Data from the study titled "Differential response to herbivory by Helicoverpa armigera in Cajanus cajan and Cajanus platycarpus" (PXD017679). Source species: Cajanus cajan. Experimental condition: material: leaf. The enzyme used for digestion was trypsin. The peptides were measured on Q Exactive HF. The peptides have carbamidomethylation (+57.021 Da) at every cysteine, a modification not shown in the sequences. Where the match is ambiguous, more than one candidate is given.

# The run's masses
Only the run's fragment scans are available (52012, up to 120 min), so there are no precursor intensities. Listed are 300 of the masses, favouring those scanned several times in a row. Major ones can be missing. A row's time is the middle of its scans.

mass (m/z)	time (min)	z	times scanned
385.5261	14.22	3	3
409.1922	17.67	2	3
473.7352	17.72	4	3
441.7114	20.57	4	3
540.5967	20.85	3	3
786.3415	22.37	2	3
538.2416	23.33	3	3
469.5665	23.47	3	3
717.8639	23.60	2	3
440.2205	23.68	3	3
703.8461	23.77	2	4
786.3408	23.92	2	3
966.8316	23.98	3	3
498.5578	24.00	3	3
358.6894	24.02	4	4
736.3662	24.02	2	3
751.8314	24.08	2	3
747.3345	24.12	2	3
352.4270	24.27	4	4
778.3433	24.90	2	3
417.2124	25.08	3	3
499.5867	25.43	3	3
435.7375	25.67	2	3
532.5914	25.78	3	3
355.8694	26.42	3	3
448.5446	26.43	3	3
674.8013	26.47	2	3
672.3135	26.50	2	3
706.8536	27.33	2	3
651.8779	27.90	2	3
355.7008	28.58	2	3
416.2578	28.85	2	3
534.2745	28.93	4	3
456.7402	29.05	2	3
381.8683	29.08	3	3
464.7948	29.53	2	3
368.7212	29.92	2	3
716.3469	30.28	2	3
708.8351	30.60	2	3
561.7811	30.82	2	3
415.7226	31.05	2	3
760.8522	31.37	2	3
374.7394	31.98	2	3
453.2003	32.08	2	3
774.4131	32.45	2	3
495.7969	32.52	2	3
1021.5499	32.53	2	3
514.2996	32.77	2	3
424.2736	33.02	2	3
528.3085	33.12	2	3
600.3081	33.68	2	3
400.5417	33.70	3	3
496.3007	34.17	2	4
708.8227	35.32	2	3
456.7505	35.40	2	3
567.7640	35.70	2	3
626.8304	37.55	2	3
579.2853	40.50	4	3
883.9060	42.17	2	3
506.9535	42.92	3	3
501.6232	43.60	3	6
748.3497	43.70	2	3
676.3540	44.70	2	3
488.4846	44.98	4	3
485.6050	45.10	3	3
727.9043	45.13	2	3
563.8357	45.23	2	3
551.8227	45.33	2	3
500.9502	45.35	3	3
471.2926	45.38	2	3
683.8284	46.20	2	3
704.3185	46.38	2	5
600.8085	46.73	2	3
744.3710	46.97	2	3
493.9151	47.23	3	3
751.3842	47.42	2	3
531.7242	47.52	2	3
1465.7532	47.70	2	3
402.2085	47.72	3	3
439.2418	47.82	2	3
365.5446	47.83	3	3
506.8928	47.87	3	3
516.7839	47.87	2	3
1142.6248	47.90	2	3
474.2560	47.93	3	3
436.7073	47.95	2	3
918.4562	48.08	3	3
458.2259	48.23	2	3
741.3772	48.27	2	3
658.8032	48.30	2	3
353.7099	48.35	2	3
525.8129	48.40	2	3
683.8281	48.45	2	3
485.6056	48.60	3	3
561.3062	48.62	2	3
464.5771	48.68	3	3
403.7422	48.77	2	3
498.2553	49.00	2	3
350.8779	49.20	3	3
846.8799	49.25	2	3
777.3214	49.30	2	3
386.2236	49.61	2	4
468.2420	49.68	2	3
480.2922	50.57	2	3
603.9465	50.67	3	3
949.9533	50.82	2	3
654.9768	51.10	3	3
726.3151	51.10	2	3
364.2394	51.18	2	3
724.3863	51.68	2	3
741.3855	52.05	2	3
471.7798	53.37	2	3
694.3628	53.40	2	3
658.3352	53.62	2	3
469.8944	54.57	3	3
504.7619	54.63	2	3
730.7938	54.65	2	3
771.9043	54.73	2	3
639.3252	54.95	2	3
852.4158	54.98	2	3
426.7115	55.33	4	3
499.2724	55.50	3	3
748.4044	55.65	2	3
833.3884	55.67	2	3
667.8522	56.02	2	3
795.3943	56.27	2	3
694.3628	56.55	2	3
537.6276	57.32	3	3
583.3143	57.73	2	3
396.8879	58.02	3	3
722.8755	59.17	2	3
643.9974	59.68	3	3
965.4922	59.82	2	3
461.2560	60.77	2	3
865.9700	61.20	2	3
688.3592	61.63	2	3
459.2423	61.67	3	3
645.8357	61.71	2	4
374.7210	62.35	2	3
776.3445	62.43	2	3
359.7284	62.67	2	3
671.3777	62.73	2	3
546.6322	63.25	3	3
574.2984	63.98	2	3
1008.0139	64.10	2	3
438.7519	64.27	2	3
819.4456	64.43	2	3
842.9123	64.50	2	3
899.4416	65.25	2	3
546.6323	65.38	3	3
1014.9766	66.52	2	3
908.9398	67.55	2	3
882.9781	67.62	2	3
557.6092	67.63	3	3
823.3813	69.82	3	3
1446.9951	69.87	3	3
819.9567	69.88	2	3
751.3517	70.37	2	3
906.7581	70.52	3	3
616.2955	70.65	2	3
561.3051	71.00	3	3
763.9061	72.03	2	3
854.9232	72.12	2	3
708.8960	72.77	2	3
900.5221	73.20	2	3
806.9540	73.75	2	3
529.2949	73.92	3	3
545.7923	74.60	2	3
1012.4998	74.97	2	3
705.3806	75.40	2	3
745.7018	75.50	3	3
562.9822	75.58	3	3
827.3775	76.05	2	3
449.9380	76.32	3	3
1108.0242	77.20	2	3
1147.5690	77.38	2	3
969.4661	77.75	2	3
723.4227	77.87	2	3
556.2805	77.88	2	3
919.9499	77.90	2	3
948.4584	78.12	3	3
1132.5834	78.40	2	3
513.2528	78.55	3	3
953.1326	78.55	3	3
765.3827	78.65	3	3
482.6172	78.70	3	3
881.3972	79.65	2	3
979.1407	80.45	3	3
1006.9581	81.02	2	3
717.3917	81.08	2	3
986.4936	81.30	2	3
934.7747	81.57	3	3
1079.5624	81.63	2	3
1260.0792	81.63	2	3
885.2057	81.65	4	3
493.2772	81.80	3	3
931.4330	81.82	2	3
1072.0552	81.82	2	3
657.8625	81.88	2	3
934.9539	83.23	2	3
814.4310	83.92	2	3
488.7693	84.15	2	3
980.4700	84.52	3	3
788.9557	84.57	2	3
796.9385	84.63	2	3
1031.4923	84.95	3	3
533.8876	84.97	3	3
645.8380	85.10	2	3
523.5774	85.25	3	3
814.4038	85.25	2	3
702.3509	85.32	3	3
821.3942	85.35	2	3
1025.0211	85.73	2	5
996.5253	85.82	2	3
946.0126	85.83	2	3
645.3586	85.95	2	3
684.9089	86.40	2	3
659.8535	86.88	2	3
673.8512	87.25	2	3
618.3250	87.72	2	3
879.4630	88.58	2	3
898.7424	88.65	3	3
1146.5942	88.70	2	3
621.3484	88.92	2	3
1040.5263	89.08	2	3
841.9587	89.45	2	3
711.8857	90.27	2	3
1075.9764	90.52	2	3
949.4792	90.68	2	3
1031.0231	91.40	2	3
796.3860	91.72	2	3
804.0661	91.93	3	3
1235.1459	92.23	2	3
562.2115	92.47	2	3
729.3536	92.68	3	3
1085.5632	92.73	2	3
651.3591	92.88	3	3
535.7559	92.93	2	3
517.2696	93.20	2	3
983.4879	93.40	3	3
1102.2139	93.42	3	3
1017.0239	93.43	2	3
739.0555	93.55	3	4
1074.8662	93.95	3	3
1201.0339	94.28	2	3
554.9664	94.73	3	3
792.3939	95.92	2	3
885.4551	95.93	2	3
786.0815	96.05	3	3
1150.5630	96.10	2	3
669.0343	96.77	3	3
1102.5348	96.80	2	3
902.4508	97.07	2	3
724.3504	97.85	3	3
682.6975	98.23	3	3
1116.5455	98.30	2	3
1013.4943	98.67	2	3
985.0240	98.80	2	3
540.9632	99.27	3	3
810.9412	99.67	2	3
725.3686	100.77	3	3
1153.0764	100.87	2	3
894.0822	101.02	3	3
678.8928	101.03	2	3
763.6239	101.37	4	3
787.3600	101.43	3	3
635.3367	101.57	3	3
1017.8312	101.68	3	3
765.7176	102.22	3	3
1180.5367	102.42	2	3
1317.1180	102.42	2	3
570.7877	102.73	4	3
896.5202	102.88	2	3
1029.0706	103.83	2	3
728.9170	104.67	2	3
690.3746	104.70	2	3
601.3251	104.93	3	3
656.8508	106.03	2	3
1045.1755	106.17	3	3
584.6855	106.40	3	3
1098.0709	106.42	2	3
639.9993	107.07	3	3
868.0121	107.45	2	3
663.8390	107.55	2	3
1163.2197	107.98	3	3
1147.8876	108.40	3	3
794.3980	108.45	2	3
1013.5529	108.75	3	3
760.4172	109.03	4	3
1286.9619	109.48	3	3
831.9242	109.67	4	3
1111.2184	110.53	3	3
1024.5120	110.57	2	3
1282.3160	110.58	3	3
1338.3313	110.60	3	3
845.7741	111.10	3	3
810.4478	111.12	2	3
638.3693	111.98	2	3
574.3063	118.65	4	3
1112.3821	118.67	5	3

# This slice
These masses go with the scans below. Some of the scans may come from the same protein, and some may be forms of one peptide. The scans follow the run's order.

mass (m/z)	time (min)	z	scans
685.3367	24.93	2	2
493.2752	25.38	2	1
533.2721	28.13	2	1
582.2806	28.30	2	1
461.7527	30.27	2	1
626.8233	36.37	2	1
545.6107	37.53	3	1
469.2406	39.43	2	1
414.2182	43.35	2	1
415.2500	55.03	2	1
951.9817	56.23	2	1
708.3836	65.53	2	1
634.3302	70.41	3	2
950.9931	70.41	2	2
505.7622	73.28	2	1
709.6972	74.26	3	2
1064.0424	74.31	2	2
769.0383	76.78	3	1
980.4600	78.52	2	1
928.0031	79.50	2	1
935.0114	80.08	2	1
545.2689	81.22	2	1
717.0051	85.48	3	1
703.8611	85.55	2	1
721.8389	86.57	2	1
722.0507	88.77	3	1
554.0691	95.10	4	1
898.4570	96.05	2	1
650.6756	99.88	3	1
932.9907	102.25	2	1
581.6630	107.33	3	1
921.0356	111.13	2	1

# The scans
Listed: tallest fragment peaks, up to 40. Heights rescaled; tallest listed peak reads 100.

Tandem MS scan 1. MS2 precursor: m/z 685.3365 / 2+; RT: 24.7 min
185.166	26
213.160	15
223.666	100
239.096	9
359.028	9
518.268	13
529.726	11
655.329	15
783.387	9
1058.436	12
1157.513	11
Interpretation: LVVCDQHGSQAR 0.90
Interpreted peaks:
185.166	26 <a2>
213.160	15 <b2>
223.666	100 <?>
239.096	9 <?>
359.028	9 <?>
518.268	13 <y5>
529.726	11 <y9^2>
655.329	15 <y6>
783.387	9 <y7>
1058.436	12 <y9>
1157.513	11 <y10>

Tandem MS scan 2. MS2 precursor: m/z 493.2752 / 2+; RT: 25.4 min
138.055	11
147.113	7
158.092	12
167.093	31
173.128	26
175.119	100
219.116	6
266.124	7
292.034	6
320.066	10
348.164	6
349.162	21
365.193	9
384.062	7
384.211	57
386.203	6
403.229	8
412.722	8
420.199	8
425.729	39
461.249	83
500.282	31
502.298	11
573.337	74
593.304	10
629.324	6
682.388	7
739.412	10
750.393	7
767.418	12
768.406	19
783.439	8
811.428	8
Interpretation: SLREPVER 0.90
Interpreted peaks:
138.055	11 <?>
147.113	7 <?>
158.092	12 <y1-NH3>
167.093	31 <?>
173.128	26 <a2>
175.119	100 <y1>
219.116	6 <?>
266.124	7 <?>
292.034	6 <?>
320.066	10 <?>
348.164	6 <?>
349.162	21 <?>
365.193	9 <?>
384.062	7 <?>
384.211	57 <y6-H2O^2>
386.203	6 <y3-NH3>
403.229	8 <y3>
412.722	8 <?>
420.199	8 <?>
425.729	39 <?>
461.249	83 <?>
500.282	31 <y4>
502.298	11 <?>
573.337	74 <?>
593.304	10 <?>
629.324	6 <y5>
682.388	7 <b6>
739.412	10 <?>
750.393	7 <?>
767.418	12 <y6-H2O>
768.406	19 <y6-NH3>
783.439	8 <a7>
811.428	8 <b7>

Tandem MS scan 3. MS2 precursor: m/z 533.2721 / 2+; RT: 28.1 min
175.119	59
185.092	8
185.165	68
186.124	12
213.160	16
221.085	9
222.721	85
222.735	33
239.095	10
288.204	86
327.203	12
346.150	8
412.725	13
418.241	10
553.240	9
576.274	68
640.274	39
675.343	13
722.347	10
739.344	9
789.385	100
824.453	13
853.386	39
Interpretation: IVNVSSSM[Oxidation]GR 0.90
Interpreted peaks:
175.119	59 <y1>
185.092	8 <?>
185.165	68 <a2>
186.124	12 <?>
213.160	16 <b2>
221.085	9 <?>
222.721	85 <?>
222.735	33 <?>
239.095	10 <?>
288.204	86 <?>
327.203	12 <b3>
346.150	8 <?>
412.725	13 <?>
418.241	10 <?>
553.240	9 <y5>
576.274	68 <y6-CH4SO>
640.274	39 <y6>
675.343	13 <y7-CH4SO>
722.347	10 <?>
739.344	9 <y7>
789.385	100 <y8-CH4SO>
824.453	13 <?>
853.386	39 <y8>

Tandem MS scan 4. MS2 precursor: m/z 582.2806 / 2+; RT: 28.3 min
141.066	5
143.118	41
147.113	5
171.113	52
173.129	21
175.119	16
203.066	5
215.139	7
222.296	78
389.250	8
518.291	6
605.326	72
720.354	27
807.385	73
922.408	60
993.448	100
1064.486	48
Interpretation: VAADSDSEITR 0.99
Interpreted peaks:
141.066	5 <?>
143.118	41 <a2>
147.113	5 <?>
171.113	52 <b2>
173.129	21 <?>
175.119	16 <y1>
203.066	5 <internal DS>
215.139	7 <internal IT>
222.296	78 <?>
389.250	8 <y3>
518.291	6 <y4>
605.326	72 <y5>
720.354	27 <y6>
807.385	73 <y7>
922.408	60 <y8>
993.448	100 <y9>
1064.486	48 <y10>

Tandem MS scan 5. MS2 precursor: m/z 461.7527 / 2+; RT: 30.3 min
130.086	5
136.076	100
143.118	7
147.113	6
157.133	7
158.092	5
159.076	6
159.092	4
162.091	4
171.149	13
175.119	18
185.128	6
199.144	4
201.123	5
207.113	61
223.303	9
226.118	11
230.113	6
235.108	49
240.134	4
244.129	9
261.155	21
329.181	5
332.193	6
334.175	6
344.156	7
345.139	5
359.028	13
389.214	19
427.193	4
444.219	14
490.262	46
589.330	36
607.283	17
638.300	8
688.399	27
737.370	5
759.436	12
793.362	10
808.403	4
Interpretation: YAVVTGANK 0.99
Interpreted peaks:
130.086	5 <y1-NH3>
136.076	100 <imm Y>
143.118	7 <?>
147.113	6 <y1>
157.133	7 <?>
158.092	5 <?>
159.076	6 <internal TG>
159.092	4 <?>
162.091	4 <?>
171.149	13 <internal VV-CO>
175.119	18 <?>
185.128	6 <?>
199.144	4 <internal VV>
201.123	5 <internal VT>
207.113	61 <a2>
223.303	9 <?>
226.118	11 <?>
230.113	6 <internal TGA>
235.108	49 <b2>
240.134	4 <?>
244.129	9 <y2-NH3>
261.155	21 <y2>
329.181	5 <internal VTGA>
332.193	6 <y3>
334.175	6 <b3>
344.156	7 <internal TGAN>
345.139	5 <?>
359.028	13 <?>
389.214	19 <y4>
427.193	4 <?>
444.219	14 <?>
490.262	46 <y5>
589.330	36 <y6>
607.283	17 <?>
638.300	8 <?>
688.399	27 <y7>
737.370	5 <?>
759.436	12 <y8>
793.362	10 <?>
808.403	4 <?>

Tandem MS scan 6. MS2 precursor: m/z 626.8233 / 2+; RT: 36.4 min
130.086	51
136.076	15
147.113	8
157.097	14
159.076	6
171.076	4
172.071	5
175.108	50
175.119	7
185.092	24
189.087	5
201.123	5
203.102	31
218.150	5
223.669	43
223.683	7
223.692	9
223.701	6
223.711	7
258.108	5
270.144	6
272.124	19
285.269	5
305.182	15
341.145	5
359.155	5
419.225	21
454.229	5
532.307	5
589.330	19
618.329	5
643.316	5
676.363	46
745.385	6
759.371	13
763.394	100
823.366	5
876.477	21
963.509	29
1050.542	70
Interpretation: TTSSLSSGLNSAK 0.99
Interpreted peaks:
130.086	51 <y1-NH3>
136.076	15 <?>
147.113	8 <y1>
157.097	14 <?>
159.076	6 <internal SA>
171.076	4 <internal TS-H2O>
172.071	5 <?>
175.108	50 <a2>
175.119	7 <?>
185.092	24 <b2-H2O>
189.087	5 <internal TS>
201.123	5 <y2-NH3>
203.102	31 <b2>
218.150	5 <y2>
223.669	43 <?>
223.683	7 <?>
223.692	9 <?>
223.701	6 <?>
223.711	7 <?>
258.108	5 <?>
270.144	6 <?>
272.124	19 <b3-H2O>
285.269	5 <?>
305.182	15 <y3>
341.145	5 <?>
359.155	5 <b4-H2O>
419.225	21 <y4>
454.229	5 <?>
532.307	5 <y5>
589.330	19 <y6>
618.329	5 <?>
643.316	5 <?>
676.363	46 <y7>
745.385	6 <y8-H2O>
759.371	13 <?>
763.394	100 <y8>
823.366	5 <?>
876.477	21 <y9>
963.509	29 <y10>
1050.542	70 <y11>

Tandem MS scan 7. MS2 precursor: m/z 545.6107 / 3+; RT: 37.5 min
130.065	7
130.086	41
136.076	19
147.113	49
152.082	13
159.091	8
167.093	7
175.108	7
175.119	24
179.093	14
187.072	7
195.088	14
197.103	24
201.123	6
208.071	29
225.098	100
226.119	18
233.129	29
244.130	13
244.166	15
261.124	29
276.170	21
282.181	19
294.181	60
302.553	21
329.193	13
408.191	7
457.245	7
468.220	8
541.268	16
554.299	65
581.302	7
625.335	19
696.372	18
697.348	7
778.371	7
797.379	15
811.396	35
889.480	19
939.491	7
Interpretation: SHKDLDKDAAPYFK 0.99
Interpreted peaks:
130.065	7 <?>
130.086	41 <y1-NH3>
136.076	19 <imm Y>
147.113	49 <y1>
152.082	13 <?>
159.091	8 <?>
167.093	7 <?>
175.108	7 <?>
175.119	24 <?>
179.093	14 <?>
187.072	7 <internal DA>
195.088	14 <?>
197.103	24 <a2>
201.123	6 <?>
208.071	29 <?>
225.098	100 <b2>
226.119	18 <?>
233.129	29 <internal PY-CO>
244.130	13 <internal KD>
244.166	15 <?>
261.124	29 <internal PY>
276.170	21 <y2-H2O>
282.181	19 <?>
294.181	60 <y2>
302.553	21 <?>
329.193	13 <?>
408.191	7 <internal PYF>
457.245	7 <y3>
468.220	8 <b4>
541.268	16 <b10^2>
554.299	65 <y4>
581.302	7 <b5>
625.335	19 <y5>
696.372	18 <y6>
697.348	7 <y12-NH3^2>
778.371	7 <?>
797.379	15 <?>
811.396	35 <y7>
889.480	19 <?>
939.491	7 <y8>

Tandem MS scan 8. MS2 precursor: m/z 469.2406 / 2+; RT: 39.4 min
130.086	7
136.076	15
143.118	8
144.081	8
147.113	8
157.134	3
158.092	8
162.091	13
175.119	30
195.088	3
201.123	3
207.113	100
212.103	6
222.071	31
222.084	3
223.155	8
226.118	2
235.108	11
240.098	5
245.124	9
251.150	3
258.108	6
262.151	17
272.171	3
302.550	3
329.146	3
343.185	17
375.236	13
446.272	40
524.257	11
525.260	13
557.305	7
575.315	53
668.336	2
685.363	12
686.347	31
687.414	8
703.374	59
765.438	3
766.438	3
Interpretation: SFQEAISR 0.99
Interpreted peaks:
130.086	7 <?>
136.076	15 <?>
143.118	8 <?>
144.081	8 <?>
147.113	8 <?>
157.134	3 <?>
158.092	8 <y1-NH3>
162.091	13 <?>
175.119	30 <y1>
195.088	3 <?>
201.123	3 <internal IS>
207.113	100 <a2>
212.103	6 <?>
222.071	31 <?>
222.084	3 <?>
223.155	8 <?>
226.118	2 <?>
235.108	11 <b2>
240.098	5 <internal QE-H2O>
245.124	9 <y2-NH3>
251.150	3 <?>
258.108	6 <internal QE>
262.151	17 <y2>
272.171	3 <?>
302.550	3 <?>
329.146	3 <internal QEA>
343.185	17 <y6-H2O^2>
375.236	13 <y3>
446.272	40 <y4>
524.257	11 <?>
525.260	13 <?>
557.305	7 <y5-H2O>
575.315	53 <y5>
668.336	2 <?>
685.363	12 <y6-H2O>
686.347	31 <y6-NH3>
687.414	8 <?>
703.374	59 <y6>
765.438	3 <?>
766.438	3 <?>

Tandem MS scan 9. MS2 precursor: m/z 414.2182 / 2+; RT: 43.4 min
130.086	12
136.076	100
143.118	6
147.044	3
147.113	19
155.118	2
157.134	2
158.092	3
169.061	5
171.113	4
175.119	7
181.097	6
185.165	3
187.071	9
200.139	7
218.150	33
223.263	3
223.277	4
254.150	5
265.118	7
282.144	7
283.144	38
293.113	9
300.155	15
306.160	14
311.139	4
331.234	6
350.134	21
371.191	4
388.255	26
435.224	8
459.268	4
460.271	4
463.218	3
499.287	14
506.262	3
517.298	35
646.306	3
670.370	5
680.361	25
Interpretation: FYEGLAK 0.99
Interpreted peaks:
130.086	12 <y1-NH3>
136.076	100 <imm Y>
143.118	6 <internal GL-CO>
147.044	3 <?>
147.113	19 <y1>
155.118	2 <?>
157.134	2 <?>
158.092	3 <?>
169.061	5 <internal EG-H2O>
171.113	4 <internal GL>
175.119	7 <?>
181.097	6 <?>
185.165	3 <?>
187.071	9 <internal EG>
200.139	7 <y2-H2O>
218.150	33 <y2>
223.263	3 <?>
223.277	4 <?>
254.150	5 <?>
265.118	7 <internal YE-CO>
282.144	7 <internal EGL-H2O>
283.144	38 <a2>
293.113	9 <internal YE>
300.155	15 <internal EGL>
306.160	14 <?>
311.139	4 <b2>
331.234	6 <y3>
350.134	21 <internal YEG>
371.191	4 <internal EGLA>
388.255	26 <y4>
435.224	8 <?>
459.268	4 <?>
460.271	4 <?>
463.218	3 <internal YEGL>
499.287	14 <y5-H2O>
506.262	3 <?>
517.298	35 <y5>
646.306	3 <?>
670.370	5 <?>
680.361	25 <y6>

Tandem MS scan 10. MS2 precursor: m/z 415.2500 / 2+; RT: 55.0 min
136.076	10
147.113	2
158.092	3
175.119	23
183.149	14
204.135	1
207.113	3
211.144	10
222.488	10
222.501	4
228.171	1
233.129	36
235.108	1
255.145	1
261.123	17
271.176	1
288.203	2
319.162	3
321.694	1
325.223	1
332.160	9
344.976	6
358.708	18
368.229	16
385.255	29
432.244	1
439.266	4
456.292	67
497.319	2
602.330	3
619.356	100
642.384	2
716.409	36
Interpretation: LPYAPLR 0.99
Interpreted peaks:
136.076	10 <imm Y>
147.113	2 <?>
158.092	3 <y1-NH3>
175.119	23 <y1>
183.149	14 <a2>
204.135	1 <?>
207.113	3 <internal YA-CO>
211.144	10 <b2>
222.488	10 <?>
222.501	4 <?>
228.171	1 <?>
233.129	36 <internal PY-CO>
235.108	1 <internal YA>
255.145	1 <?>
261.123	17 <internal PY>
271.176	1 <y2-NH3>
288.203	2 <y2>
319.162	3 <?>
321.694	1 <?>
325.223	1 <?>
332.160	9 <internal PYA>
344.976	6 <?>
358.708	18 <y6^2>
368.229	16 <y3-NH3>
385.255	29 <y3>
432.244	1 <?>
439.266	4 <y4-NH3>
456.292	67 <y4>
497.319	2 <?>
602.330	3 <y5-NH3>
619.356	100 <y5>
642.384	2 <?>
716.409	36 <y6>

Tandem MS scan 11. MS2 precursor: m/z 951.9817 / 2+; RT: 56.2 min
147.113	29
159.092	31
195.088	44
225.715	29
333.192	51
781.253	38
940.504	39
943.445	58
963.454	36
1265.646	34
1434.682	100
Interpretation: KGPSVADTAIGEGNTTAWK 0.60 or something unlisted 0.40
Interpreted peaks:
147.113	29 <y1>
159.092	31 <imm W>
195.088	44 <?>
225.715	29 <?>
333.192	51 <y2>
781.253	38 <?>
940.504	39 <b10>
943.445	58 <?>
963.454	36 <y9>
1265.646	34 <?>
1434.682	100 <y14>

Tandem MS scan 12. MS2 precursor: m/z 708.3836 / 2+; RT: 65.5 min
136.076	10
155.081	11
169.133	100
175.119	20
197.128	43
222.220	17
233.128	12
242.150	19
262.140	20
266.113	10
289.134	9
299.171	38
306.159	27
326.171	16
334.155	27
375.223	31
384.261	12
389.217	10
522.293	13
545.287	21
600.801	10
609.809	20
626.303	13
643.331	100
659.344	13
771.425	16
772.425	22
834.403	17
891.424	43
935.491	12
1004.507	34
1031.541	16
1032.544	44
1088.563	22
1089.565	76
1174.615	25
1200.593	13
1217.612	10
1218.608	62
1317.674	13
Interpretation: IQGIIGPCTSLEK 0.90
Interpreted peaks:
136.076	10 <?>
155.081	11 <?>
169.133	100 <?>
175.119	20 <?>
197.128	43 <?>
222.220	17 <?>
233.128	12 <?>
242.150	19 <b2>
262.140	20 <?>
266.113	10 <?>
289.134	9 <?>
299.171	38 <b3>
306.159	27 <?>
326.171	16 <?>
334.155	27 <?>
375.223	31 <?>
384.261	12 <?>
389.217	10 <?>
522.293	13 <?>
545.287	21 <?>
600.801	10 <?>
609.809	20 <?>
626.303	13 <?>
643.331	100 <y12-NH3^2>
659.344	13 <?>
771.425	16 <?>
772.425	22 <?>
834.403	17 <y7>
891.424	43 <y8>
935.491	12 <?>
1004.507	34 <y9>
1031.541	16 <?>
1032.544	44 <?>
1088.563	22 <?>
1089.565	76 <?>
1174.615	25 <y11>
1200.593	13 <?>
1217.612	10 <?>
1218.608	62 <?>
1317.674	13 <?>

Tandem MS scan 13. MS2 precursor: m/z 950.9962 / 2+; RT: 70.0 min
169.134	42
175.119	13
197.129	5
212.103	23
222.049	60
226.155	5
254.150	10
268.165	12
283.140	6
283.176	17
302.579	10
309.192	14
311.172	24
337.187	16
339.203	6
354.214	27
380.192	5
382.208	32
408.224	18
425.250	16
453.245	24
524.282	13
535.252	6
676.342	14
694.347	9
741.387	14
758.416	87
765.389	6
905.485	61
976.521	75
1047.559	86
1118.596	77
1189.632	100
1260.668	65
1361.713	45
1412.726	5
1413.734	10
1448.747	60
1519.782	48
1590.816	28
Interpretation: GGPVAASTAAAAAFPNSAITR 0.99
Interpreted peaks:
169.134	42 <internal PV-CO>
175.119	13 <y1>
197.129	5 <internal PV>
212.103	23 <b3>
222.049	60 <?>
226.155	5 <?>
254.150	10 <internal GPV>
268.165	12 <internal PVA>
283.140	6 <?>
283.176	17 <a4>
302.579	10 <?>
309.192	14 <?>
311.172	24 <b4>
337.187	16 <?>
339.203	6 <internal PVAA>
354.214	27 <a5>
380.192	5 <?>
382.208	32 <b5>
408.224	18 <?>
425.250	16 <a6>
453.245	24 <b6>
524.282	13 <y10^2>
535.252	6 <?>
676.342	14 <?>
694.347	9 <b9-H2O>
741.387	14 <y7-NH3>
758.416	87 <y7>
765.389	6 <b10-H2O>
905.485	61 <y8>
976.521	75 <y9>
1047.559	86 <y10>
1118.596	77 <y11>
1189.632	100 <y12>
1260.668	65 <y13>
1361.713	45 <y14>
1412.726	5 <?>
1413.734	10 <?>
1448.747	60 <y15>
1519.782	48 <y16>
1590.816	28 <y17>

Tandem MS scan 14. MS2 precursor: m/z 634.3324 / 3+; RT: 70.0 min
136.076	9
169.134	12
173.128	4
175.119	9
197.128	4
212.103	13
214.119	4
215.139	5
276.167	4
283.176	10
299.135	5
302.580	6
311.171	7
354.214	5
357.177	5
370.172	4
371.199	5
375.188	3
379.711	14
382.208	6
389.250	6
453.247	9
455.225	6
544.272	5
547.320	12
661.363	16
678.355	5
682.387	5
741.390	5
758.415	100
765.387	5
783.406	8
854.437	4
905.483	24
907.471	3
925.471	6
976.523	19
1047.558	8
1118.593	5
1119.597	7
The same neutral mass as scan 13, in a different charge state and at about the same time. The peaks in common include scan 13's b5, b6, y1, y7, y8, y9, y10 and y11.
Interpretation: GGPVAASTAAAAAFPNSAITR 0.99
Interpreted peaks:
136.076	9 <?>
169.134	12 <internal PV-CO>
173.128	4 <?>
175.119	9 <y1>
197.128	4 <internal PV>
212.103	13 <b3>
214.119	4 <internal AAA>
215.139	5 <internal IT>
276.167	4 <y2>
283.176	10 <a4>
299.135	5 <internal PNS>
302.580	6 <?>
311.171	7 <b4>
354.214	5 <a5>
357.177	5 <?>
370.172	4 <internal PNSA>
371.199	5 <y7-NH3^2>
375.188	3 <?>
379.711	14 <y7^2>
382.208	6 <b5>
389.250	6 <y3>
453.247	9 <b6>
455.225	6 <?>
544.272	5 <?>
547.320	12 <y5>
661.363	16 <y6>
678.355	5 <?>
682.387	5 <?>
741.390	5 <y7-NH3>
758.415	100 <y7>
765.387	5 <b10-H2O>
783.406	8 <b10>
854.437	4 <b11>
905.483	24 <y8>
907.471	3 <b12-H2O>
925.471	6 <b12>
976.523	19 <y9>
1047.558	8 <y10>
1118.593	5 <y11>
1119.597	7 <?>

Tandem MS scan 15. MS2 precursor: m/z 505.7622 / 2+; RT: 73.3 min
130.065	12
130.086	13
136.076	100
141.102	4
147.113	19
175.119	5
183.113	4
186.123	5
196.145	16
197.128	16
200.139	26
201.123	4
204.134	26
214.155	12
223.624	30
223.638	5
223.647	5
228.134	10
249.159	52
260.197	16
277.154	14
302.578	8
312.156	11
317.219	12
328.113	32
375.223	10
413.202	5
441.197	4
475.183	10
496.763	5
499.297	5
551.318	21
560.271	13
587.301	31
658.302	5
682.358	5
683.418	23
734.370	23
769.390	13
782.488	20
Interpretation: YLFPDDLK 0.85 or something unlisted 0.15
Interpreted peaks:
130.065	12 <?>
130.086	13 <y1-NH3>
136.076	100 <imm Y>
141.102	4 <?>
147.113	19 <y1>
175.119	5 <?>
183.113	4 <?>
186.123	5 <?>
196.145	16 <?>
197.128	16 <?>
200.139	26 <?>
201.123	4 <?>
204.134	26 <?>
214.155	12 <?>
223.624	30 <?>
223.638	5 <?>
223.647	5 <?>
228.134	10 <?>
249.159	52 <a2>
260.197	16 <y2>
277.154	14 <b2>
302.578	8 <?>
312.156	11 <?>
317.219	12 <?>
328.113	32 <internal PDD>
375.223	10 <y3>
413.202	5 <?>
441.197	4 <internal PDDL>
475.183	10 <internal FPDD>
496.763	5 <?>
499.297	5 <?>
551.318	21 <?>
560.271	13 <?>
587.301	31 <y5>
658.302	5 <?>
682.358	5 <?>
683.418	23 <?>
734.370	23 <y6>
769.390	13 <?>
782.488	20 <?>

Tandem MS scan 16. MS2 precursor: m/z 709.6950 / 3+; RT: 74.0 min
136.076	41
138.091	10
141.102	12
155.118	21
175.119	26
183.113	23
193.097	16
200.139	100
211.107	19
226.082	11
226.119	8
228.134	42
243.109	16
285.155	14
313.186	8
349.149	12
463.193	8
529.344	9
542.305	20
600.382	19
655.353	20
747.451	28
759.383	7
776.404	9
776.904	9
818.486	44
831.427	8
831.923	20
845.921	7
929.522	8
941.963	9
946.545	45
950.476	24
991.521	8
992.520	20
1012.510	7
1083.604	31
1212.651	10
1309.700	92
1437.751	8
Interpretation: NLGYQNQPEHQAFAQLLR 0.99
Interpreted peaks:
136.076	41 <imm Y>
138.091	10 <?>
141.102	12 <?>
155.118	21 <?>
175.119	26 <y1>
183.113	23 <?>
193.097	16 <?>
200.139	100 <a2>
211.107	19 <b2-NH3>
226.082	11 <?>
226.119	8 <internal QP>
228.134	42 <b2>
243.109	16 <internal QN>
285.155	14 <b3>
313.186	8 <internal AQL>
349.149	12 <internal GYQ>
463.193	8 <internal GYQN>
529.344	9 <y4>
542.305	20 <y9^2>
600.382	19 <y5>
655.353	20 <y11^2>
747.451	28 <y6>
759.383	7 <?>
776.404	9 <y13^2>
776.904	9 <y13^2 iso1>
818.486	44 <y7>
831.427	8 <y14-H2O^2>
831.923	20 <y14-NH3^2>
845.921	7 <?>
929.522	8 <y8-NH3>
941.963	9 <y16-NH3^2>
946.545	45 <y8>
950.476	24 <y16^2>
991.521	8 <?>
992.520	20 <?>
1012.510	7 <?>
1083.604	31 <y9>
1212.651	10 <y10>
1309.700	92 <y11>
1437.751	8 <y12>

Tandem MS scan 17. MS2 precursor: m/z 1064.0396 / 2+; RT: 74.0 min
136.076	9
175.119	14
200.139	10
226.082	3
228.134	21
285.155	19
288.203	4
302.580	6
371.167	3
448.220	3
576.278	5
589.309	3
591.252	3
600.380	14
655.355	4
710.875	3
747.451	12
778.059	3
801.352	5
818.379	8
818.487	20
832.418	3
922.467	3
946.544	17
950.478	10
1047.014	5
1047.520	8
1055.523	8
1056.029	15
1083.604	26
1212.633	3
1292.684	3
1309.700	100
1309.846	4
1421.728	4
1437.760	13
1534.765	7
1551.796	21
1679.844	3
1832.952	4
Same neutral mass as scan 16, at another charge and at about the same time. Shared peaks include scan 16's y6, y7, y8, y9, y11, y11^2, y12 and y16^2.
Interpretation: NLGYQNQPEHQAFAQLLR 0.99
Interpreted peaks:
136.076	9 <imm Y>
175.119	14 <y1>
200.139	10 <a2>
226.082	3 <?>
228.134	21 <b2>
285.155	19 <b3>
288.203	4 <y2>
302.580	6 <?>
371.167	3 <internal QNQ>
448.220	3 <b4>
576.278	5 <b5>
589.309	3 <?>
591.252	3 <?>
600.380	14 <y5>
655.355	4 <y11^2>
710.875	3 <y12-NH3^2>
747.451	12 <y6>
778.059	3 <?>
801.352	5 <b7-NH3>
818.379	8 <b7>
818.487	20 <y7>
832.418	3 <?>
922.467	3 <?>
946.544	17 <y8>
950.478	10 <y16^2>
1047.014	5 <?>
1047.520	8 <?>
1055.523	8 <p-NH3^2>
1056.029	15 <p-NH3^2 iso1>
1083.604	26 <y9>
1212.633	3 <?>
1292.684	3 <y11-NH3>
1309.700	100 <y11>
1309.846	4 <?>
1421.728	4 <?>
1437.760	13 <y12>
1534.765	7 <y13-NH3>
1551.796	21 <y13>
1679.844	3 <y14>
1832.952	4 <?>

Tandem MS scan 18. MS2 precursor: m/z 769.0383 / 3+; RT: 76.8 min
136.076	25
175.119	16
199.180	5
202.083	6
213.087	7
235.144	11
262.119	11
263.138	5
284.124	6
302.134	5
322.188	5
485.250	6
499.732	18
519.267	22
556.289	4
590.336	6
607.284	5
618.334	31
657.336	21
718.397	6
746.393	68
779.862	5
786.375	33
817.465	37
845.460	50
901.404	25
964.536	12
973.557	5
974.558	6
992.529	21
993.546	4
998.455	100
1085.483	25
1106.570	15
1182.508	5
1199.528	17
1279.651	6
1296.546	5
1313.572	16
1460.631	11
Interpretation: RSQFVQVFNNSPDETAYFR 0.99
Interpreted peaks:
136.076	25 <imm Y>
175.119	16 <y1>
199.180	5 <?>
202.083	6 <internal NS>
213.087	7 <internal PD>
235.144	11 <?>
262.119	11 <internal FN>
263.138	5 <?>
284.124	6 <internal ETA-H2O>
302.134	5 <internal ETA>
322.188	5 <y2>
485.250	6 <y3>
499.732	18 <y8^2>
519.267	22 <b4>
556.289	4 <y4>
590.336	6 <a5>
607.284	5 <?>
618.334	31 <b5>
657.336	21 <y5>
718.397	6 <a6>
746.393	68 <b6>
779.862	5 <?>
786.375	33 <y6>
817.465	37 <a7>
845.460	50 <b7>
901.404	25 <y7>
964.536	12 <a8>
973.557	5 <?>
974.558	6 <?>
992.529	21 <b8>
993.546	4 <?>
998.455	100 <y8>
1085.483	25 <y9>
1106.570	15 <b9>
1182.508	5 <y10-NH3>
1199.528	17 <y10>
1279.651	6 <?>
1296.546	5 <y11-NH3>
1313.572	16 <y11>
1460.631	11 <y12>

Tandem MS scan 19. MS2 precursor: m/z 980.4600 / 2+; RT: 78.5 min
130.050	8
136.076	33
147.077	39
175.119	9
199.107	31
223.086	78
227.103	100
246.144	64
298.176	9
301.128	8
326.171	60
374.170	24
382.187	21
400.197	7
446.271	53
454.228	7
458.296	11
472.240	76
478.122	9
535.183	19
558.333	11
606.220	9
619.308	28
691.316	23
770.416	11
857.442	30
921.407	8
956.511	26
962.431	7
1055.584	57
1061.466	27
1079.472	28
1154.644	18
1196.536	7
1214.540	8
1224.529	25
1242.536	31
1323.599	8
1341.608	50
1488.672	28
Interpretation: HYVQYTEGTYVFPEVQ 0.99
Interpreted peaks:
130.050	8 <y1-NH3>
136.076	33 <imm Y>
147.077	39 <y1>
175.119	9 <?>
199.107	31 <internal PE-CO>
223.086	78 <?>
227.103	100 <internal PE>
246.144	64 <y2>
298.176	9 <?>
301.128	8 <b2>
326.171	60 <internal PEV>
374.170	24 <internal FPE>
382.187	21 <b3-H2O>
400.197	7 <b3>
446.271	53 <?>
454.228	7 <y4-H2O>
458.296	11 <?>
472.240	76 <y4>
478.122	9 <?>
535.183	19 <?>
558.333	11 <?>
606.220	9 <?>
619.308	28 <y5>
691.316	23 <b5>
770.416	11 <?>
857.442	30 <?>
921.407	8 <b7>
956.511	26 <?>
962.431	7 <?>
1055.584	57 <?>
1061.466	27 <b9-H2O>
1079.472	28 <b9>
1154.644	18 <?>
1196.536	7 <?>
1214.540	8 <a10>
1224.529	25 <b10-H2O>
1242.536	31 <b10>
1323.599	8 <b11-H2O>
1341.608	50 <b11>
1488.672	28 <b12>

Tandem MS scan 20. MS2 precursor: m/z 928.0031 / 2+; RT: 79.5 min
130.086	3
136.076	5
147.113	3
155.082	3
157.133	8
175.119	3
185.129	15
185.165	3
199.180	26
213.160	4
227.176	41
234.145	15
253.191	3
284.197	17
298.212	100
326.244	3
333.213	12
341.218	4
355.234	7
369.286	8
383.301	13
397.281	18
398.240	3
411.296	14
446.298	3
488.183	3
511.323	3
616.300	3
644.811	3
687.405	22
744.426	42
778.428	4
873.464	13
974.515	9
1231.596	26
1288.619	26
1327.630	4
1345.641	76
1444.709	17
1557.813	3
Interpretation: IIALVGGPCTEGPGSIVSK 0.99
Interpreted peaks:
130.086	3 <y1-NH3>
136.076	5 <?>
147.113	3 <y1>
155.082	3 <internal GP>
157.133	8 <internal IA-CO>
175.119	3 <?>
185.129	15 <internal IA>
185.165	3 <internal LV-CO>
199.180	26 <a2>
213.160	4 <internal LV>
227.176	41 <b2>
234.145	15 <y2>
253.191	3 <?>
284.197	17 <internal ALV>
298.212	100 <b3>
326.244	3 <?>
333.213	12 <y3>
341.218	4 <internal ALVG>
355.234	7 <?>
369.286	8 <?>
383.301	13 <a4>
397.281	18 <internal IALV>
398.240	3 <?>
411.296	14 <b4>
446.298	3 <y4>
488.183	3 <internal PCTE>
511.323	3 <?>
616.300	3 <y12^2>
644.811	3 <y13^2>
687.405	22 <y7>
744.426	42 <y8>
778.428	4 <?>
873.464	13 <y9>
974.515	9 <y10>
1231.596	26 <y12>
1288.619	26 <y13>
1327.630	4 <y14-H2O>
1345.641	76 <y14>
1444.709	17 <y15>
1557.813	3 <?>

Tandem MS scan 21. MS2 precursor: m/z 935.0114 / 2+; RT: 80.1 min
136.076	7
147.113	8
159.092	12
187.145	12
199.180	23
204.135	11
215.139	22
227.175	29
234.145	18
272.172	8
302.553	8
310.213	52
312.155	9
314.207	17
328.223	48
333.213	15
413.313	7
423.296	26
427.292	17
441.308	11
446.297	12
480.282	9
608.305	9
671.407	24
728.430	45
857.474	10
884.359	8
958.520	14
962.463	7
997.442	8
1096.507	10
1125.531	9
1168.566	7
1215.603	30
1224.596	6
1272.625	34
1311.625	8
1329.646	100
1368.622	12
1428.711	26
Interpretation: IITLVGGPCTEGPGAIVSK 0.99
Interpreted peaks:
136.076	7 <?>
147.113	8 <y1>
159.092	12 <?>
187.145	12 <internal IT-CO>
199.180	23 <a2>
204.135	11 <?>
215.139	22 <internal IT>
227.175	29 <b2>
234.145	18 <y2>
272.172	8 <?>
302.553	8 <?>
310.213	52 <b3-H2O>
312.155	9 <?>
314.207	17 <internal TLV>
328.223	48 <b3>
333.213	15 <y3>
413.313	7 <a4>
423.296	26 <b4-H2O>
427.292	17 <internal ITLV>
441.308	11 <b4>
446.297	12 <y4>
480.282	9 <?>
608.305	9 <y12^2>
671.407	24 <y7>
728.430	45 <y8>
857.474	10 <y9>
884.359	8 <?>
958.520	14 <y10>
962.463	7 <?>
997.442	8 <?>
1096.507	10 <?>
1125.531	9 <?>
1168.566	7 <?>
1215.603	30 <y12>
1224.596	6 <?>
1272.625	34 <y13>
1311.625	8 <y14-H2O>
1329.646	100 <y14>
1368.622	12 <?>
1428.711	26 <y15>

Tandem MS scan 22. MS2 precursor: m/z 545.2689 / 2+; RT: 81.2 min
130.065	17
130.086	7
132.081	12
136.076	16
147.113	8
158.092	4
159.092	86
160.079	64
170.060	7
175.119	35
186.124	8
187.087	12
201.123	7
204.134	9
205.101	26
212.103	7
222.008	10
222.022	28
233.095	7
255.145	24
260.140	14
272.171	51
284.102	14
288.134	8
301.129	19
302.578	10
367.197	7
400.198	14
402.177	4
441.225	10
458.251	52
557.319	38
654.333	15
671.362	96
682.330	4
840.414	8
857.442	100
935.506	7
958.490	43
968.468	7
Interpretation: MTWNVWPR 0.99
Interpreted peaks:
130.065	17 <?>
130.086	7 <?>
132.081	12 <?>
136.076	16 <?>
147.113	8 <?>
158.092	4 <y1-NH3>
159.092	86 <imm W>
160.079	64 <?>
170.060	7 <?>
175.119	35 <y1>
186.124	8 <?>
187.087	12 <?>
201.123	7 <?>
204.134	9 <?>
205.101	26 <a2>
212.103	7 <?>
222.008	10 <?>
222.022	28 <?>
233.095	7 <b2>
255.145	24 <y2-NH3>
260.140	14 <internal TW-CO>
272.171	51 <y2>
284.102	14 <?>
288.134	8 <internal TW>
301.129	19 <internal WN>
302.578	10 <?>
367.197	7 <?>
400.198	14 <internal WNV>
402.177	4 <internal TWN>
441.225	10 <y3-NH3>
458.251	52 <y3>
557.319	38 <y4>
654.333	15 <y5-NH3>
671.362	96 <y5>
682.330	4 <?>
840.414	8 <y6-NH3>
857.442	100 <y6>
935.506	7 <?>
958.490	43 <y7>
968.468	7 <?>

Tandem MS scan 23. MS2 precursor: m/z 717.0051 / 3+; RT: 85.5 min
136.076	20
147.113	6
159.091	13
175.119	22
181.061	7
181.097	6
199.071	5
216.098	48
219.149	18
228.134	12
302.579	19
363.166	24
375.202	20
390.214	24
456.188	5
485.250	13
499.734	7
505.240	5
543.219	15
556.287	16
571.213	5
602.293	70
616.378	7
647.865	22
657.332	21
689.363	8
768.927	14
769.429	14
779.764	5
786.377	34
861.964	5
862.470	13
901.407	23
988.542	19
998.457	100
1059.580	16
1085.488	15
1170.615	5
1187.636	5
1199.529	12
Compared with scan 18, the neutral mass is about 156.10 Da lighter. Shared peaks include scan 18's y4, y5, y6, y7, y8, y8^2, y9 and y10. Moved by the same mass: that scan's b4 to 363.166 (b3 here), b7 to 689.363 (b6 here).
Interpretation: SQFVQVFNNSPDETAYFR 0.99
Interpreted peaks:
136.076	20 <imm Y>
147.113	6 <?>
159.091	13 <?>
175.119	22 <y1>
181.061	7 <?>
181.097	6 <?>
199.071	5 <b2-NH3>
216.098	48 <b2>
219.149	18 <?>
228.134	12 <internal VQ>
302.579	19 <?>
363.166	24 <b3>
375.202	20 <?>
390.214	24 <?>
456.188	5 <?>
485.250	13 <y3>
499.734	7 <y8^2>
505.240	5 <?>
543.219	15 <?>
556.287	16 <y4>
571.213	5 <?>
602.293	70 <?>
616.378	7 <?>
647.865	22 <?>
657.332	21 <y5>
689.363	8 <b6>
768.927	14 <?>
769.429	14 <?>
779.764	5 <?>
786.377	34 <y6>
861.964	5 <?>
862.470	13 <?>
901.407	23 <y7>
988.542	19 <?>
998.457	100 <y8>
1059.580	16 <?>
1085.488	15 <y9>
1170.615	5 <?>
1187.636	5 <?>
1199.529	12 <y10>
Probably mixed in: FVQAGSEVSALLGR [z=2] - b3 375.202, y6 616.378, y10 988.542, y11 1059.580, y12 1187.636

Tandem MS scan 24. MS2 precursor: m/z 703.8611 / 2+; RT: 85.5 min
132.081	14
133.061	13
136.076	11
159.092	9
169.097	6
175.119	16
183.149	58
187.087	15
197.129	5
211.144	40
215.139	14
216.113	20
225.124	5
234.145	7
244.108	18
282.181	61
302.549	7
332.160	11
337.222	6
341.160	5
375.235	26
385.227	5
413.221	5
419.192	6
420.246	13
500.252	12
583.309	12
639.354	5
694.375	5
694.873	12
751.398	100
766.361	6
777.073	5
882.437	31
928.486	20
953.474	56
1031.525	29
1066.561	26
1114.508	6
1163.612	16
Interpretation: GWPLAMPAYSVSK 0.99
Interpreted peaks:
132.081	14 <?>
133.061	13 <?>
136.076	11 <imm Y>
159.092	9 <imm W>
169.097	6 <internal PA>
175.119	16 <?>
183.149	58 <internal PL-CO>
187.087	15 <?>
197.129	5 <?>
211.144	40 <internal PL>
215.139	14 <?>
216.113	20 <a2>
225.124	5 <?>
234.145	7 <y2>
244.108	18 <b2>
282.181	61 <internal PLA>
302.549	7 <?>
332.160	11 <internal PAY>
337.222	6 <?>
341.160	5 <b3>
375.235	26 <?>
385.227	5 <?>
413.221	5 <internal PLAM>
419.192	6 <internal PAYS>
420.246	13 <y4>
500.252	12 <?>
583.309	12 <y5>
639.354	5 <?>
694.375	5 <?>
694.873	12 <?>
751.398	100 <y7>
766.361	6 <?>
777.073	5 <?>
882.437	31 <y8>
928.486	20 <?>
953.474	56 <y9>
1031.525	29 <?>
1066.561	26 <y10>
1114.508	6 <?>
1163.612	16 <y11>

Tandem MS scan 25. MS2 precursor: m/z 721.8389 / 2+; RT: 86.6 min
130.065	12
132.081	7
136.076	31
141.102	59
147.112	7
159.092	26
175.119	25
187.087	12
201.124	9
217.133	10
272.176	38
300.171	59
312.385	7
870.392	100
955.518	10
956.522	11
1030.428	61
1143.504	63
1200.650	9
Interpretation: IWICPFCYQR 0.90
Interpreted peaks:
130.065	12 <?>
132.081	7 <?>
136.076	31 <imm Y>
141.102	59 <?>
147.112	7 <?>
159.092	26 <imm W>
175.119	25 <y1>
187.087	12 <?>
201.124	9 <?>
217.133	10 <?>
272.176	38 <a2>
300.171	59 <b2>
312.385	7 <?>
870.392	100 <y6>
955.518	10 <?>
956.522	11 <?>
1030.428	61 <y7>
1143.504	63 <y8>
1200.650	9 <?>

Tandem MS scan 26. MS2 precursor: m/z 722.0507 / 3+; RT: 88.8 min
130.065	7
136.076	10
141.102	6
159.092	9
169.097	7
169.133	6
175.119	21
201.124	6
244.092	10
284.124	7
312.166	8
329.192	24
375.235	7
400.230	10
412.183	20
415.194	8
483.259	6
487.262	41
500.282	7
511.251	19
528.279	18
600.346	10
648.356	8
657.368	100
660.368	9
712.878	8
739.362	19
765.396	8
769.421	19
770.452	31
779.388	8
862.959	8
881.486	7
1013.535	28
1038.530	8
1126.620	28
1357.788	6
Interpretation: GNKDIPADQVLDQLGLSAPGR 0.99
Interpreted peaks:
130.065	7 <?>
136.076	10 <?>
141.102	6 <internal PA-CO>
159.092	9 <?>
169.097	7 <internal PA>
169.133	6 <?>
175.119	21 <y1>
201.124	6 <internal LS>
244.092	10 <internal DQ>
284.124	7 <internal PAD>
312.166	8 <y3-NH3>
329.192	24 <y3>
375.235	7 <?>
400.230	10 <y4>
412.183	20 <internal PADQ>
415.194	8 <b4>
483.259	6 <?>
487.262	41 <y5>
500.282	7 <a5>
511.251	19 <b5-NH3>
528.279	18 <b5>
600.346	10 <y6>
648.356	8 <?>
657.368	100 <y7>
660.368	9 <?>
712.878	8 <?>
739.362	19 <?>
765.396	8 <?>
769.421	19 <?>
770.452	31 <y8>
779.388	8 <?>
862.959	8 <?>
881.486	7 <y9-NH3>
1013.535	28 <y10>
1038.530	8 <b10>
1126.620	28 <y11>
1357.788	6 <?>

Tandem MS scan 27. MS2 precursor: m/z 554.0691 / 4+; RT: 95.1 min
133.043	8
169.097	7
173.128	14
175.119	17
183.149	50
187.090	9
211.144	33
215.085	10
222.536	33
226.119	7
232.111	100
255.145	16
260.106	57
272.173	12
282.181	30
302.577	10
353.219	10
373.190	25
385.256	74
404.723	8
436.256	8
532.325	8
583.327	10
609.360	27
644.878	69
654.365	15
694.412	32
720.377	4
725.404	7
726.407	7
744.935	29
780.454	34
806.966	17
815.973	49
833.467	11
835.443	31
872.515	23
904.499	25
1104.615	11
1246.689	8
Interpretation: CVIPLAATVALIRPHTDIPR 0.99
Interpreted peaks:
133.043	8 <a1>
169.097	7 <?>
173.128	14 <?>
175.119	17 <y1>
183.149	50 <internal IP-CO>
187.090	9 <?>
211.144	33 <internal IP>
215.085	10 <?>
222.536	33 <?>
226.119	7 <?>
232.111	100 <a2>
255.145	16 <y2-NH3>
260.106	57 <b2>
272.173	12 <y2>
282.181	30 <internal PLA>
302.577	10 <?>
353.219	10 <internal PLAA>
373.190	25 <b3>
385.256	74 <y3>
404.723	8 <?>
436.256	8 <?>
532.325	8 <?>
583.327	10 <b5>
609.360	27 <y10^2>
644.878	69 <y11^2>
654.365	15 <b6>
694.412	32 <y12^2>
720.377	4 <y6-H2O>
725.404	7 <b7>
726.407	7 <?>
744.935	29 <y13^2>
780.454	34 <y14^2>
806.966	17 <b15^2>
815.973	49 <y15^2>
833.467	11 <?>
835.443	31 <y7>
872.515	23 <y16^2>
904.499	25 <?>
1104.615	11 <?>
1246.689	8 <?>

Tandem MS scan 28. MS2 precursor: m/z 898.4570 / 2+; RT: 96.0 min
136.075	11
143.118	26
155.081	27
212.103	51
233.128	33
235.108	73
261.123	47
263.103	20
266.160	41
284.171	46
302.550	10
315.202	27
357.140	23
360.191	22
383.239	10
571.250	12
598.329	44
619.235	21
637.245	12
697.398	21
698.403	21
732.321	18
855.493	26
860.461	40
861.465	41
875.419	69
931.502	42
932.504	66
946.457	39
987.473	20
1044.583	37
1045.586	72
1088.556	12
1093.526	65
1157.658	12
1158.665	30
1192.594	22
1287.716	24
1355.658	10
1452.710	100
Interpretation: unknown
Some peaks fit a peptide that may have been co-isolated: DFSGTEILAYVSQVHK [z=2] - b2 263.103, y2 284.171, y3 383.239, y5 598.329, b6 637.245, y6 697.398, y7 860.461, y8 931.502, y9 1044.583

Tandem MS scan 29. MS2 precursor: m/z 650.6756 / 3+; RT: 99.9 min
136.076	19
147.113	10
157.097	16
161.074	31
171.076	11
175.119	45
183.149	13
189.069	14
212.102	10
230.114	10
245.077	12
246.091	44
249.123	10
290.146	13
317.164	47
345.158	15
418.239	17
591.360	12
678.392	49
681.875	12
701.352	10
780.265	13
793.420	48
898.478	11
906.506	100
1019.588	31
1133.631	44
Interpretation: GMGVVGSTQNILDFIKDR 0.99
Interpreted peaks:
136.076	19 <?>
147.113	10 <?>
157.097	16 <internal GV>
161.074	31 <a2>
171.076	11 <?>
175.119	45 <y1>
183.149	13 <?>
189.069	14 <b2>
212.102	10 <internal TQ-H2O>
230.114	10 <internal TQ>
245.077	12 <?>
246.091	44 <b3>
249.123	10 <?>
290.146	13 <y2>
317.164	47 <a4>
345.158	15 <b4>
418.239	17 <y3>
591.360	12 <?>
678.392	49 <y5>
681.875	12 <y11^2>
701.352	10 <?>
780.265	13 <?>
793.420	48 <y6>
898.478	11 <?>
906.506	100 <y7>
1019.588	31 <y8>
1133.631	44 <y9>

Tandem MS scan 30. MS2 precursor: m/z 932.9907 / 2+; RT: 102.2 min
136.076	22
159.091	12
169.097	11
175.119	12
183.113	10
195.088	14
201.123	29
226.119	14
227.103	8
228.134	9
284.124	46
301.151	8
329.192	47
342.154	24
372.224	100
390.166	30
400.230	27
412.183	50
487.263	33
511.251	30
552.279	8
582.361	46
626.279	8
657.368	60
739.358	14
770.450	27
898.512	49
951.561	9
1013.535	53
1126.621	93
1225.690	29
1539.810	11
Relative to scan 26, this peptide measures about 299.16 Da lighter. Shared peaks include that scan's y1, y3, y4, y5, y7, y8, y10 and y11. Moved by the same mass: that scan's b10 to 739.358 (b7 here).
Interpretation: DIPADQVLDQLGLSAPGR 0.99
Interpreted peaks:
136.076	22 <?>
159.091	12 <?>
169.097	11 <internal PA>
175.119	12 <y1>
183.113	10 <?>
195.088	14 <?>
201.123	29 <a2>
226.119	14 <internal APG>
227.103	8 <?>
228.134	9 <internal QV>
284.124	46 <internal PAD>
301.151	8 <?>
329.192	47 <y3>
342.154	24 <?>
372.224	100 <?>
390.166	30 <?>
400.230	27 <y4>
412.183	50 <internal PADQ>
487.263	33 <y5>
511.251	30 <internal PADQV>
552.279	8 <?>
582.361	46 <?>
626.279	8 <?>
657.368	60 <y7>
739.358	14 <b7>
770.450	27 <y8>
898.512	49 <y9>
951.561	9 <?>
1013.535	53 <y10>
1126.621	93 <y11>
1225.690	29 <y12>
1539.810	11 <y15>

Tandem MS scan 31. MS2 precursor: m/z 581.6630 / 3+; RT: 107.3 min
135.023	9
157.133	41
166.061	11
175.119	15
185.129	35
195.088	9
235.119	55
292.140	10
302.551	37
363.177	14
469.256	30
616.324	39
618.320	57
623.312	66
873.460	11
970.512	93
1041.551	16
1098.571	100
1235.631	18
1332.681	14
Interpretation: LALLPHGAPSGLFFFR 0.99
Interpreted peaks:
135.023	9 <?>
157.133	41 <a2>
166.061	11 <?>
175.119	15 <y1>
185.129	35 <b2>
195.088	9 <internal HG>
235.119	55 <internal PH>
292.140	10 <internal PHG>
302.551	37 <?>
363.177	14 <internal PHGA>
469.256	30 <y3>
616.324	39 <y4>
618.320	57 <y11^2>
623.312	66 <?>
873.460	11 <y7>
970.512	93 <y8>
1041.551	16 <y9>
1098.571	100 <y10>
1235.631	18 <y11>
1332.681	14 <y12>

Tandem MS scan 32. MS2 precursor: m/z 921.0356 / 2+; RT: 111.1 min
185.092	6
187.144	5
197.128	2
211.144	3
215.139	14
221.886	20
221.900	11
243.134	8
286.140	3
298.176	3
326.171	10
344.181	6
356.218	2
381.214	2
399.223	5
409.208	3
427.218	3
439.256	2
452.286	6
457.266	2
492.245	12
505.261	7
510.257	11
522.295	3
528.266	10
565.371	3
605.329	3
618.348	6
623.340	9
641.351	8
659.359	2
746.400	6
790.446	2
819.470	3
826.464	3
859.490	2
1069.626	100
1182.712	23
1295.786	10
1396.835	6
Interpretation: ELTTTLIPLLQLSSSPK 0.99
Interpreted peaks:
185.092	6 <internal SP>
187.144	5 <?>
197.128	2 <?>
211.144	3 <internal IP>
215.139	14 <a2>
221.886	20 <?>
221.900	11 <?>
243.134	8 <b2>
286.140	3 <?>
298.176	3 <?>
326.171	10 <b3-H2O>
344.181	6 <b3>
356.218	2 <?>
381.214	2 <?>
399.223	5 <?>
409.208	3 <?>
427.218	3 <b4-H2O>
439.256	2 <?>
452.286	6 <internal PLLQ>
457.266	2 <?>
492.245	12 <?>
505.261	7 <y5>
510.257	11 <?>
522.295	3 <?>
528.266	10 <b5-H2O>
565.371	3 <internal PLLQL>
605.329	3 <?>
618.348	6 <y6>
623.340	9 <?>
641.351	8 <b6-H2O>
659.359	2 <b6>
746.400	6 <y7>
790.446	2 <?>
819.470	3 <?>
826.464	3 <?>
859.490	2 <y8>
1069.626	100 <y10>
1182.712	23 <y11>
1295.786	10 <y12>
1396.835	6 <y13>

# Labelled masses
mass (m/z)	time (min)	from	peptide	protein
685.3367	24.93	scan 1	LVVCDQHGSQAR	Protein transport protein SEC23 (A0A151U8Q8)
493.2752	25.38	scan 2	SLREPVER	Quinolinate synthase, chloroplastic (A0A151QWV2)
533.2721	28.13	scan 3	IVNVSSSM[Oxidation]GR	Short-chain dehydrogenase/reductase (A0A151TQW9)
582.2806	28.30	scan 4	VAADSDSEITR	Quinolinate synthase, chloroplastic (A0A151QWV2)
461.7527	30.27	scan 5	YAVVTGANK	Short-chain dehydrogenase/reductase (A0A151TQW9)
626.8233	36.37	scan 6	TTSSLSSGLNSAK	Quinolinate synthase, chloroplastic (A0A151QWV2)
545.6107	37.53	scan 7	SHKDLDKDAAPYFK	Protein transport protein SEC23 (A0A151U8Q8)
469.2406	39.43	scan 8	SFQEAISR	Lipase (A0A151RB70)
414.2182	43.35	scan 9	FYEGLAK	Protein transport protein SEC23 (A0A151U8Q8)
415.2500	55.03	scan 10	LPYAPLR	Protein transport protein SEC23 (A0A151U8Q8)
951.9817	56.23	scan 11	KGPSVADTAIGEGNTTAWK (uncertain)	Protein transport protein SEC23 (A0A151U8Q8), if the peptide is right
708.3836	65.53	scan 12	IQGIIGPCTSLEK	Protein transport protein SEC23 (A0A151U8Q8)
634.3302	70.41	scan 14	GGPVAASTAAAAAFPNSAITR	Protein transport protein SEC23 (A0A151U8Q8)
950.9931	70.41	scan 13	GGPVAASTAAAAAFPNSAITR	Protein transport protein SEC23 (A0A151U8Q8)
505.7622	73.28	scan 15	YLFPDDLK	Quinolinate synthase, chloroplastic (A0A151QWV2)
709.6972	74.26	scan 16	NLGYQNQPEHQAFAQLLR	Protein transport protein SEC23 (A0A151U8Q8)
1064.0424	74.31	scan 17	NLGYQNQPEHQAFAQLLR	Protein transport protein SEC23 (A0A151U8Q8)
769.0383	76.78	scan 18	RSQFVQVFNNSPDETAYFR	Protein transport protein SEC23 (A0A151U8Q8)
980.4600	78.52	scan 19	HYVQYTEGTYVFPEVQ	Lipase (A0A151RB70)
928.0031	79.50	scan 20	IIALVGGPCTEGPGSIVSK	a variant or close relative of Protein transport protein SEC23 (A0A151U8Q8)
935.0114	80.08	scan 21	IITLVGGPCTEGPGAIVSK	Protein transport protein SEC23 (A0A151U8Q8)
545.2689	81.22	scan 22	MTWNVWPR	Protein transport protein SEC23 (A0A151U8Q8)
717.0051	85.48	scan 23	SQFVQVFNNSPDETAYFR	Protein transport protein SEC23 (A0A151U8Q8)
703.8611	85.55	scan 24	GWPLAMPAYSVSK	Short-chain dehydrogenase/reductase (A0A151TQW9)
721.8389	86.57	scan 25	IWICPFCYQR	Protein transport protein SEC23 (A0A151U8Q8)
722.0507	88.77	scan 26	GNKDIPADQVLDQLGLSAPGR	Protein transport protein SEC23 (A0A151U8Q8)
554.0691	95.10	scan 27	CVIPLAATVALIRPHTDIPR	Protein transport protein SEC23 (A0A151U8Q8)
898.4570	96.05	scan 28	unassigned	-
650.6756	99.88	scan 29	GMGVVGSTQNILDFIKDR	Quinolinate synthase, chloroplastic (A0A151QWV2)
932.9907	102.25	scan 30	DIPADQVLDQLGLSAPGR	Protein transport protein SEC23 (A0A151U8Q8)
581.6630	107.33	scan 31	LALLPHGAPSGLFFFR	Short-chain dehydrogenase/reductase (A0A151TQW9)
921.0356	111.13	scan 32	ELTTTLIPLLQLSSSPK	Short-chain dehydrogenase/reductase (A0A151TQW9)

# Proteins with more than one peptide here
- Scans 1, 7, 9, 10, 12, 13, 14, 16, 17, 18, 20, 21, 22, 23, 25, 26, 27 and 30: 16 peptides of Protein transport protein SEC23 (KK1_019844, A0A151U8Q8) or of its close relatives. Scan 11 may belong here too.
- Scans 2, 4, 6, 15 and 29: 5 peptides of Quinolinate synthase, chloroplastic (KK1_044185, A0A151QWV2). These scans cover residues 10-17, 63-73, 168-175, 440-457 and 520-532 of its 633 residues.
- Scans 3, 5, 24, 31 and 32: 5 peptides of Short-chain dehydrogenase/reductase (KK1_008611, A0A151TQW9). These scans cover residues 27-35, 162-188, 232-244 and 294-309 of its 315 residues.
- Scans 8 and 19: 2 peptides of Lipase (KK1_038867, A0A151RB70). These scans cover residues 190-197 and 553-568 of its 568 residues.